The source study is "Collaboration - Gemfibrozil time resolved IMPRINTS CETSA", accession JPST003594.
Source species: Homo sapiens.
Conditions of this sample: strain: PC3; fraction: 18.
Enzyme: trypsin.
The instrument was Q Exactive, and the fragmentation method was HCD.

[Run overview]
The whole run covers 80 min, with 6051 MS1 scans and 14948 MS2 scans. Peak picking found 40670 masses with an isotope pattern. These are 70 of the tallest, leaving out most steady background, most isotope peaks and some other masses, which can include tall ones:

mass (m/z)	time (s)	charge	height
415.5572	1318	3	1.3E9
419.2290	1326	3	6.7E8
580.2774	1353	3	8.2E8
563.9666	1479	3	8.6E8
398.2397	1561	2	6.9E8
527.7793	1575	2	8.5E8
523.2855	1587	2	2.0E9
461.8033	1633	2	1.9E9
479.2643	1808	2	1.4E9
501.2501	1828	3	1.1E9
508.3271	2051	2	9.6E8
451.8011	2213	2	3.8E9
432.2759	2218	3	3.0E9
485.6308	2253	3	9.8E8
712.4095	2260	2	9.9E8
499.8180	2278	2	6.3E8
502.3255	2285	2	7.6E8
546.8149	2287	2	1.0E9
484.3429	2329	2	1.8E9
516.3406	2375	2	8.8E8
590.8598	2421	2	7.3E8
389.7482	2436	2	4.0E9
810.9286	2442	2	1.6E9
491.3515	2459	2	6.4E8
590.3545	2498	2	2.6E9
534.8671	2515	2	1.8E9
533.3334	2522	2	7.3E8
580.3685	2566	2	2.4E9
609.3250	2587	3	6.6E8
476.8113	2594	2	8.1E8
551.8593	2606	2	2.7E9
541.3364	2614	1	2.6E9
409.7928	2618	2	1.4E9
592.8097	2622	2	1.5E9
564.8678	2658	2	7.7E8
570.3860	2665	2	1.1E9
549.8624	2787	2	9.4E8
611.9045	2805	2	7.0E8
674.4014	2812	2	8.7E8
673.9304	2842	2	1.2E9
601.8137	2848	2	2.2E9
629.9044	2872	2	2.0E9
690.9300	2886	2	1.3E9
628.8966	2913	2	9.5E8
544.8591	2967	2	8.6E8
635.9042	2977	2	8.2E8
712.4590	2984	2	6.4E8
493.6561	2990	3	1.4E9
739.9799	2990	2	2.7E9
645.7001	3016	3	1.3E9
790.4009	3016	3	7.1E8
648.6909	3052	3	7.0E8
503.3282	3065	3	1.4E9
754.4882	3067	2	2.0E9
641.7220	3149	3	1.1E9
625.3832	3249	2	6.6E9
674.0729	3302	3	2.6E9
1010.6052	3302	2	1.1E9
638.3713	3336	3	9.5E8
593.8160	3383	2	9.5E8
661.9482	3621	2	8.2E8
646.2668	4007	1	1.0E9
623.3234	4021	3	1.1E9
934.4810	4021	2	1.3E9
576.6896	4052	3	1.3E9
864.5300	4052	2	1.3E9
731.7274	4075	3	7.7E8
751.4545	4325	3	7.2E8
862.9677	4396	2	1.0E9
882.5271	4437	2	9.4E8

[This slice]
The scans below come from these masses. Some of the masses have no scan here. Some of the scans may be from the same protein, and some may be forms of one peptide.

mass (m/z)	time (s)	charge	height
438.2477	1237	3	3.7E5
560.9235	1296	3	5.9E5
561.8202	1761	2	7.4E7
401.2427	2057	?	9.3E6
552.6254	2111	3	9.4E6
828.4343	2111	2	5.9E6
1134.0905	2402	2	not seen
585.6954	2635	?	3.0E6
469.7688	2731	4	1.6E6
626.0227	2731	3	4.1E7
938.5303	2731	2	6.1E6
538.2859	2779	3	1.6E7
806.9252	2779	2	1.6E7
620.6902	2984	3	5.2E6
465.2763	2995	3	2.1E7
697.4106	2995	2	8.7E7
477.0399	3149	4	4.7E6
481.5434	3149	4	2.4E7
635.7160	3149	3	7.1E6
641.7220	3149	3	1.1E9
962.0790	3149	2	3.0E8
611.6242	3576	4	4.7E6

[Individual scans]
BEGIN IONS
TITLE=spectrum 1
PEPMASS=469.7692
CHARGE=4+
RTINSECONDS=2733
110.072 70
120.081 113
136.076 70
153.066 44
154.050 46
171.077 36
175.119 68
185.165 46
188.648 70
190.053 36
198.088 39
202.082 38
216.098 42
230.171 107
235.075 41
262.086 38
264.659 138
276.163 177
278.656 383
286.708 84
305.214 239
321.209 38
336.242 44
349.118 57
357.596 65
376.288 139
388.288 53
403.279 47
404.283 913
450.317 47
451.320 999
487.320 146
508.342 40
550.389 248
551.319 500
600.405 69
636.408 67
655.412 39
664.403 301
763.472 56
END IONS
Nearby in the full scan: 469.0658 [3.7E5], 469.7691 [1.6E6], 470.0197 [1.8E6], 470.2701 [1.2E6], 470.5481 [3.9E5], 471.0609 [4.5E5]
Leading candidate: [+304.2071]-VM[+15.9949]LVNSM[+15.9949]NTVK[+304.2071]
Confidence in the match: 0.99
Other candidates: nothing close
Peak labels:
int NT-18	198.088
int NS	202.082
int NT	216.098
int SM[+15.9949]	235.075
int M[+15.9949]N	262.086
intact tag	305.214
int NSM[+15.9949]	349.118
a1	376.288
b1	404.283
y1	451.320
b2-64	487.320
y2	550.389
b2	551.319
b3-64	600.405
a3	636.408
b3	664.403
b4	763.472

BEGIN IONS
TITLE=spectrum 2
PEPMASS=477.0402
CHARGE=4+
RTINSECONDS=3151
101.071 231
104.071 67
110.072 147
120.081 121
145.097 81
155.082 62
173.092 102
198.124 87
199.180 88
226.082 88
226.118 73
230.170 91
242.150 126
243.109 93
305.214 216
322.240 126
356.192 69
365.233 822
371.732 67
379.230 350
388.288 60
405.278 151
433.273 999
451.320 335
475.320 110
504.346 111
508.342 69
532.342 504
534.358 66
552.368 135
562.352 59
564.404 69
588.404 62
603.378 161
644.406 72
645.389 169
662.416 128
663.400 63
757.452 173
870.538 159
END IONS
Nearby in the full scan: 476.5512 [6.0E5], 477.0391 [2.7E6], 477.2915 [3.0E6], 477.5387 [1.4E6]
Leading candidate: [+304.2071]-QVAT[-18.0106]ALQNLQTK[+304.2071]
Confidence in the match: 0.85
Other candidates: nothing close
Peak labels:
Q immonium	101.071
int AT[-18.0106]	155.082
int AT[-18.0106]A	226.118
int LQ	242.150
int QN	243.109
intact tag	305.214
int LQN	356.192
a1	405.278
b1	433.273
y1	451.320
a2	504.346
b2	532.342
y2-18	534.358
y2	552.368
b3	603.378
y3-18	662.416
y3-17	663.400
b5	757.452
b6	870.538

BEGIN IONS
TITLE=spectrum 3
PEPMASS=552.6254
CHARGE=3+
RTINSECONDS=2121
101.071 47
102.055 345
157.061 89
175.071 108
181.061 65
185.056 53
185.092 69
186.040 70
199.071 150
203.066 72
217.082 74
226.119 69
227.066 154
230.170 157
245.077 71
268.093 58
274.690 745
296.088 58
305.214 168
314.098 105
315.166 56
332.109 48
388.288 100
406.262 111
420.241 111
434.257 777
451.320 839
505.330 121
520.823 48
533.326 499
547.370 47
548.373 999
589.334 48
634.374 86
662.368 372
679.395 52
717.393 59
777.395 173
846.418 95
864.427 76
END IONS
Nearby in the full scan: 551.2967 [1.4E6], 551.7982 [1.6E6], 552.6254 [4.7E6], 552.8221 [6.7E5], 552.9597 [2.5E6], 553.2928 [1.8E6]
Leading candidate: [+304.2071]-EVEN[+0.9840]SEDPK[+304.2071]
Confidence in the match: 0.99
Other candidates: nothing close
Peak labels:
E immonium	102.055
int N[+0.9840]S-28	175.071
int N[+0.9840]S-18	185.056
int SE-18	199.071
int N[+0.9840]S	203.066
int SE	217.082
int EN[+0.9840]-18	227.066
int EN[+0.9840]	245.077
y2^2	274.690
intact tag	305.214
int EN[+0.9840]S-18	314.098
int EN[+0.9840]S	332.109
a1	406.262
b1	434.257
y1	451.320
a2	505.330
b2	533.326
y2	548.373
a3	634.374
b3	662.368
b4	777.395
b5-18	846.418
b5	864.427

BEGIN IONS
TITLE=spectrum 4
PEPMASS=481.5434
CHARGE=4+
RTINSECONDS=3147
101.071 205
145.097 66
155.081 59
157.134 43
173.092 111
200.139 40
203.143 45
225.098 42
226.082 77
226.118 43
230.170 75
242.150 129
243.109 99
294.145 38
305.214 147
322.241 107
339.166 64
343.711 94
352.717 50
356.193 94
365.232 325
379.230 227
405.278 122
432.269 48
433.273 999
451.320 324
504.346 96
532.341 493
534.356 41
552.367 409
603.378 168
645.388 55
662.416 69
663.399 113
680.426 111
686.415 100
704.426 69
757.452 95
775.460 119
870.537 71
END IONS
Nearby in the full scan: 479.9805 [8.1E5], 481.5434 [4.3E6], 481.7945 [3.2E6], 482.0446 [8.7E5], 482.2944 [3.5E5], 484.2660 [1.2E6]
Against scan 2, the neutral mass is about 18.01 Da heavier. The peaks in common include that scan's b1, b2, b3, y1 and y2. Shifted by that mass: scan 2's b5 to 775.460.
Leading candidate: [+304.2071]-QVATALQNLQTK[+304.2071]
Confidence in the match: 0.99
Other candidates: nothing close
Peak labels:
Q immonium	101.071
int AT-28	145.097
int AT-18	155.081
int AT	173.092
int LQ	242.150
int QN	243.109
intact tag	305.214
int LQN	356.193
a1	405.278
b1	433.273
y1	451.320
a2	504.346
b2	532.341
y2-18	534.356
y2	552.367
b3	603.378
y3-18	662.416
y3-17	663.399
y3	680.426
b4-18	686.415
b4	704.426
b5-18	757.452
b5	775.460
b6-18	870.537

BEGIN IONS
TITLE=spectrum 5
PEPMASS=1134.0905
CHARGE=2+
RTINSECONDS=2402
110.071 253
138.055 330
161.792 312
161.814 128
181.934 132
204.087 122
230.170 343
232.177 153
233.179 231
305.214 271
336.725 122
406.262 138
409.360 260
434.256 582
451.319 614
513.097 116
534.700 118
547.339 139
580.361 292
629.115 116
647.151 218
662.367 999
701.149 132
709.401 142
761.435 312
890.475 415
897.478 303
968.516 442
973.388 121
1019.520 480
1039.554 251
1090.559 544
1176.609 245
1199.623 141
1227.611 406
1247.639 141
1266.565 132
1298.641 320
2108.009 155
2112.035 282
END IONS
Leading candidate: [+304.2071]-ELDVEEAHAASTEEK[+304.2071] with an M+1 precursor
Confidence in the match: 0.99
Other candidates: nothing close
Peak labels:
H immonium	110.071
intact tag	305.214
a1	406.262
b1	434.256
y1	451.319
b2	547.339
y2	580.361
b3	662.367
y3	709.401
b4	761.435
b5	890.475
y5	897.478
y6	968.516
b6	1019.520
y7	1039.554
b7	1090.559
y8	1176.609
a8	1199.623
b8	1227.611
y9	1247.639
b9	1298.641

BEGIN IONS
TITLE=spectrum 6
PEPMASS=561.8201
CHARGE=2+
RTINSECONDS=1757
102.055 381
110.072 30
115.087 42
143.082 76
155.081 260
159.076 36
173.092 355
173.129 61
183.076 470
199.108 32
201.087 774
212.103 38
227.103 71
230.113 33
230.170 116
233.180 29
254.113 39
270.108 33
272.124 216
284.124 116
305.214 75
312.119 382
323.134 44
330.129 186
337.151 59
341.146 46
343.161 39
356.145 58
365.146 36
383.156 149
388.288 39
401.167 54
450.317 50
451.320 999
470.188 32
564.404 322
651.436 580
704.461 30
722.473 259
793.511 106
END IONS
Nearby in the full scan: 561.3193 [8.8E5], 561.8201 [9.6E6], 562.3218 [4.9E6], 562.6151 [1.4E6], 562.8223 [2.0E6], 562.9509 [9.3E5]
Leading candidate: EAEAASIK[+304.2071]
Confidence in the match: 0.99
Other candidates: nothing close
Peak labels:
a1	102.055
int AA-28	115.087
int AA	143.082
int AS	159.076
a2	173.092
b2-18	183.076
b2	201.087
int AAS-18	212.103
int AAS	230.113
int AEA-18	254.113
int AEA	272.124
intact tag	305.214
b3-18	312.119
b3	330.129
int AEAA	343.161
b4-18	383.156
b4	401.167
y1	451.320
y2	564.404
y3	651.436
y4-18	704.461
y4	722.473
y5	793.511

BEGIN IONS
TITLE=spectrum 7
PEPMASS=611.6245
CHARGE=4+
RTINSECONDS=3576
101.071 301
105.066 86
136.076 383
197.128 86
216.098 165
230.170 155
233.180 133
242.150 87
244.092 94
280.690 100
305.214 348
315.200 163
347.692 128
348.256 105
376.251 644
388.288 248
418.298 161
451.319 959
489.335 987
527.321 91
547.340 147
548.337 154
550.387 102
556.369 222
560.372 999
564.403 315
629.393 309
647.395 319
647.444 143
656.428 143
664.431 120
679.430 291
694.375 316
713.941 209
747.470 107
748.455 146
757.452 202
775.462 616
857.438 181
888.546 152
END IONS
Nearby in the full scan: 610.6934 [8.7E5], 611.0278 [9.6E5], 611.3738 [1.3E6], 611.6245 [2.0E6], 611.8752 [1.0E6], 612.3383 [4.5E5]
Leading candidate: [+304.2071]-ALASQLQDSLK[+304.2071]DLK[+304.2071] with an M+1 precursor
Confidence in the match: 0.99
Other candidates: nothing close
Peak labels:
Q immonium	101.071
int SQ	216.098
int QL	242.150
int QD	244.092
intact tag	305.214
a1	348.256
b1	376.251
y1	451.319
b2	489.335
int K[+304.2071]D	548.337
y4^2	556.369
b3	560.372
y2	564.403
b4-18	629.393
y6^2	656.428
y3	679.430
y7^2	713.941
a5	747.470
int DSLK[+304.2071]	748.455
b5-18	757.452
b5	775.462
b6	888.546

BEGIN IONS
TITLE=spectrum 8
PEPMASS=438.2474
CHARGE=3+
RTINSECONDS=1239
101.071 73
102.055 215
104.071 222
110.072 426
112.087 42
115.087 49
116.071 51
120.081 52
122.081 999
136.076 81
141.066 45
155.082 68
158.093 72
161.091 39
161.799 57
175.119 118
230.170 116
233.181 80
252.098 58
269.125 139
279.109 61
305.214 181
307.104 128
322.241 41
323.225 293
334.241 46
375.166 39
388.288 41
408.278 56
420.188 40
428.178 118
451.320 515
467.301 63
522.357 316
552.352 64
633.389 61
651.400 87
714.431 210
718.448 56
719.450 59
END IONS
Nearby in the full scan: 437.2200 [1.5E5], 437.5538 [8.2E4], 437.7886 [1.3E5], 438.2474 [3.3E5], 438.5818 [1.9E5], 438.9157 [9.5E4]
Leading candidate: not identified

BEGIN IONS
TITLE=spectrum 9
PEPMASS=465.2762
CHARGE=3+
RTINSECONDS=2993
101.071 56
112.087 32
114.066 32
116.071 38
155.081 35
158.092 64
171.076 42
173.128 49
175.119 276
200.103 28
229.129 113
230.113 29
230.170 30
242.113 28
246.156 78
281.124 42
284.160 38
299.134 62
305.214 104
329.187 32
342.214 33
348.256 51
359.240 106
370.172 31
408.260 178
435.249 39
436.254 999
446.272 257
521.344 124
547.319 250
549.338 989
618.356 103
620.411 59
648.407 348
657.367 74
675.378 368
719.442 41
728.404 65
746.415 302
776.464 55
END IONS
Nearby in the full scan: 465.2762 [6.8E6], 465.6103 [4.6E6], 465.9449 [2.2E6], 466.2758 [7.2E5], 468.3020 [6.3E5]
Leading candidate: [+304.2071]-MLVAGATSIAR
Confidence in the match: 0.99
Other candidates: nothing close
Peak labels:
R-17 immonium	112.087
y1-17	158.092
y1	175.119
int AGA	200.103
y2-17	229.129
int GAT	230.113
y2	246.156
intact tag	305.214
y7-18^2	329.187
y3-17	342.214
y3	359.240
a1	408.260
b1	436.254
y4	446.272
a2	521.344
y5	547.319
b2	549.338
y6	618.356
a3	620.411
b3	648.407
y7-18	657.367
y7	675.378
b4	719.442
y8-18	728.404
y8	746.415
b5	776.464

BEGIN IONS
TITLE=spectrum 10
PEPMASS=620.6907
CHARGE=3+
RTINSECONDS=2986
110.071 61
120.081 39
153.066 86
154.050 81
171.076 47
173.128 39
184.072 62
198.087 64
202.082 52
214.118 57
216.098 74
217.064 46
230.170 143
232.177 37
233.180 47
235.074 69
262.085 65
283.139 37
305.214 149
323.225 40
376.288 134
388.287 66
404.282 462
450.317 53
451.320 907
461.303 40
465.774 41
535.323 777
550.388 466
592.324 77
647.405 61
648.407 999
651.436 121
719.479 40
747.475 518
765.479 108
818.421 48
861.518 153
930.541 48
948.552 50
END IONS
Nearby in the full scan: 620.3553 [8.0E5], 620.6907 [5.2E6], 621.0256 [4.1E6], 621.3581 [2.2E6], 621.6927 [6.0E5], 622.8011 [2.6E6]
Relative to scan 1, this peptide measures about 16.00 Da lighter. Shared peaks include scan 1's b1, y1 and y2. Moved by the same mass: scan 1's b2 to 535.323, b3 to 648.407, b4 to 747.475.
Leading candidate: [+304.2071]-VMLVNSM[+15.9949]NTVK[+304.2071]
Confidence in the match: 0.99
Other candidates: nothing close
Peak labels:
int NS-18	184.072
int NT-18	198.087
int NS	202.082
int VN	214.118
int NT	216.098
int SM[+15.9949]-18	217.064
int SM[+15.9949]	235.074
int M[+15.9949]N	262.085
intact tag	305.214
a1	376.288
b1	404.282
y1	451.320
b2	535.323
y2	550.388
b3	648.407
y3	651.436
a4	719.479
b4	747.475
y4	765.479
b5	861.518
b6-18	930.541
b6	948.552

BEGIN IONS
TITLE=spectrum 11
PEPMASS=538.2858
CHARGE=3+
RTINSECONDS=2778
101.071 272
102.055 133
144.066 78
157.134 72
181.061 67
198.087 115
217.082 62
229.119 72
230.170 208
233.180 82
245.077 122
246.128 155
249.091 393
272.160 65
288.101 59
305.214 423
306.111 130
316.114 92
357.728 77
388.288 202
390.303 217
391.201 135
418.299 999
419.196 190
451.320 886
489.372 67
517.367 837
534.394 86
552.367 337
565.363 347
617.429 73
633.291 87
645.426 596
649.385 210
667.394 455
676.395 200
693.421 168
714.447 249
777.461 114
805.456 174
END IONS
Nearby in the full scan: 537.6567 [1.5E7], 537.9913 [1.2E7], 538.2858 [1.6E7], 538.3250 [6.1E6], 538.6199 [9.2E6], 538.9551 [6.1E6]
Leading candidate: M[+15.9949]TGLVDEAIDTK[+304.2071]
Confidence in the match: 0.99
Other candidates: nothing close
Peak labels:
E immonium	102.055
b2	249.091
int TGL	272.160
b3-18	288.101
intact tag	305.214
b3	306.111
int DEA	316.114
a4	391.201
b4	419.196
y1	451.320
y2	552.367
b6	633.291
y3-18	649.385
y3	667.394

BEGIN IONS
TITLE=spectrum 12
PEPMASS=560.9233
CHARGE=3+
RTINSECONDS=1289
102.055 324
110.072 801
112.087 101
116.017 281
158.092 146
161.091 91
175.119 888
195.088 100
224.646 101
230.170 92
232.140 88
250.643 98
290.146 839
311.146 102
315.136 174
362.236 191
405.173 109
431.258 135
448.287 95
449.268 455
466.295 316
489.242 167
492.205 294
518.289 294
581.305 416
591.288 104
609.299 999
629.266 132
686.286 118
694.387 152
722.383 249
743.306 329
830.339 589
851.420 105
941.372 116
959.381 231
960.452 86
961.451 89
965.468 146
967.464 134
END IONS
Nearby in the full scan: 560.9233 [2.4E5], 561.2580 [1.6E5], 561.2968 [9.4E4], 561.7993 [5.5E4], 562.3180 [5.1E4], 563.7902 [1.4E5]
Leading candidate: [+304.2071]-GSC[+57.0215]LESGGHSN[+0.9840]DR
Confidence in the match: 0.99
Other candidates: nothing close
Peak labels:
E immonium	102.055
H immonium	110.072
R-17 immonium	112.087
y1-17	158.092
y1	175.119
int GH	195.088
y2	290.146
y5^2	315.136
b1	362.236
y3	405.173
b2-18	431.258
b2	449.268
y4	492.205
a3	581.305
b3-18	591.288
b3	609.299
y5	629.266
y6	686.286
a4	694.387
b4	722.383
y7	743.306
y8	830.339
b5	851.420
y9-18	941.372
y9	959.381

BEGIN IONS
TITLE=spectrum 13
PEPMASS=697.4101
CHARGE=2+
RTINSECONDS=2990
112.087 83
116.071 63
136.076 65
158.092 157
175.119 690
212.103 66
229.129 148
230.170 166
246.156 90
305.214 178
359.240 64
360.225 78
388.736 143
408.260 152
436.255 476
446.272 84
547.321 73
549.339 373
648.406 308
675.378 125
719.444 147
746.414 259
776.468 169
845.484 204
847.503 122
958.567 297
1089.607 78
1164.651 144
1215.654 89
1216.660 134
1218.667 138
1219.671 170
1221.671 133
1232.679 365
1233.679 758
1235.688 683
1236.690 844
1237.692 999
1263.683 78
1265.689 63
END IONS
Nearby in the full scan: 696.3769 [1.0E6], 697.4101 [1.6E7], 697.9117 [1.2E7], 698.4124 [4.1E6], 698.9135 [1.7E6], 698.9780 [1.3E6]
Same neutral mass as scan 9, in a different charge state and at about the same time. The peaks in common include that scan's b5, y1, y2, y3, y4, y5, y7 and y8.
Leading candidate: [+304.2071]-MLVAGATSIAR
Confidence in the match: 0.99
Other candidates: nothing close
Peak labels:
R-17 immonium	112.087
y1-17	158.092
y1	175.119
y2-17	229.129
y2	246.156
intact tag	305.214
y3	359.240
a1	408.260
b1	436.255
y4	446.272
y5	547.321
b2	549.339
b3	648.406
y7	675.378
b4	719.444
y8	746.414
b5	776.468
y9	845.484
b6	847.503
y10	958.567

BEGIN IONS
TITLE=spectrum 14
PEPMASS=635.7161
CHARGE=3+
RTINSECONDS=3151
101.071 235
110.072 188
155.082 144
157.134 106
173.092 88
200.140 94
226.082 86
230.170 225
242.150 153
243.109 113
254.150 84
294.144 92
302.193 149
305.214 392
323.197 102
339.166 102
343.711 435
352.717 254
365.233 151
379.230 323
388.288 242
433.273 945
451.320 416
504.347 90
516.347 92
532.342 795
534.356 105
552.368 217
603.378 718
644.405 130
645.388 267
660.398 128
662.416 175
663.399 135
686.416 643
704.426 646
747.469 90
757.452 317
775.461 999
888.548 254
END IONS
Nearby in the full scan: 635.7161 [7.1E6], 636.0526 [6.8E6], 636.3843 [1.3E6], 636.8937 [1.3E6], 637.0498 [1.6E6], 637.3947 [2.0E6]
Same neutral mass as scan 2, at another charge and at about the same time. A modification may sit on another residue here, which would move the fragments between the two sites. The peaks in common include scan 2's b1, b2, b3 and y1.
Leading candidate: [+304.2071]-QVATALQNLQT[-18.0106]K[+304.2071]
Confidence in the match: 0.85
Other candidates: nothing close
Peak labels:
Q immonium	101.071
int AT-18	155.082
int AT	173.092
int LQ	242.150
int QN	243.109
intact tag	305.214
y3-17^2	323.197
b1	433.273
y1	451.320
a2	504.347
y2-18	516.347
b2	532.342
y2	534.356
b3	603.378
y3-18	644.405
y3-17	645.388
y3	662.416
b4-18	686.416
b4	704.426
a5	747.469
b5-18	757.452
b5	775.461
b6	888.548

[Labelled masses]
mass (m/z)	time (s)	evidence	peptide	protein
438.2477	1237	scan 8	unknown	-
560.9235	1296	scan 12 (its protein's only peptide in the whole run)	[+304.2071]-GSC[+57.0215]LESGGHSN[+0.9840]DR	Uncharacterized protein FLJ45252 (Q6ZSR9) (rests on one peptide)
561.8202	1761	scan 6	EAEAASIK[+304.2071]	VCL
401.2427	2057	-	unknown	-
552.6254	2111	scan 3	[+304.2071]-EVEN[+0.9840]SEDPK[+304.2071]	VCL
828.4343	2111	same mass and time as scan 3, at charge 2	[+304.2071]-EVEN[+0.9840]SEDPK[+304.2071]	VCL
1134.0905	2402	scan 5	[+304.2071]-ELDVEEAHAASTEEK[+304.2071] with an M+1 precursor	DCPS
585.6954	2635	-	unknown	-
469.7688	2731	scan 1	[+304.2071]-VM[+15.9949]LVNSM[+15.9949]NTVK[+304.2071]	VCL
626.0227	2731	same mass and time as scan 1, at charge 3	[+304.2071]-VM[+15.9949]LVNSM[+15.9949]NTVK[+304.2071]	VCL
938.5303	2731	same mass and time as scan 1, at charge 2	[+304.2071]-VM[+15.9949]LVNSM[+15.9949]NTVK[+304.2071]	VCL
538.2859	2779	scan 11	M[+15.9949]TGLVDEAIDTK[+304.2071]	VCL
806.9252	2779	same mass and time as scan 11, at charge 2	M[+15.9949]TGLVDEAIDTK[+304.2071]	VCL
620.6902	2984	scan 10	[+304.2071]-VMLVNSM[+15.9949]NTVK[+304.2071]	VCL
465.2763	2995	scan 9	[+304.2071]-MLVAGATSIAR	VCL
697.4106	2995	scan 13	[+304.2071]-MLVAGATSIAR	VCL
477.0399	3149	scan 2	[+304.2071]-QVAT[-18.0106]ALQNLQTK[+304.2071]	VCL
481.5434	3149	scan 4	[+304.2071]-QVATALQNLQTK[+304.2071]	VCL
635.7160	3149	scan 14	[+304.2071]-QVATALQNLQT[-18.0106]K[+304.2071]	VCL
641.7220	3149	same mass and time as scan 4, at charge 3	[+304.2071]-QVATALQNLQTK[+304.2071]	VCL
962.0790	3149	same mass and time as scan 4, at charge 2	[+304.2071]-QVATALQNLQTK[+304.2071]	VCL
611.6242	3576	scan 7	[+304.2071]-ALASQLQDSLK[+304.2071]DLK[+304.2071] with an M+1 precursor	VCL

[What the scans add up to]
- Scans 1, 2, 3, 4, 6, 7, 9, 10, 11, 13 and 14: 7 peptides of Vinculin (VCL, P18206). These scans cover residues 189-199, 465-476, 571-584, 709-720, 748-758, 770-778 and 1108-1115 of its 1134 residues.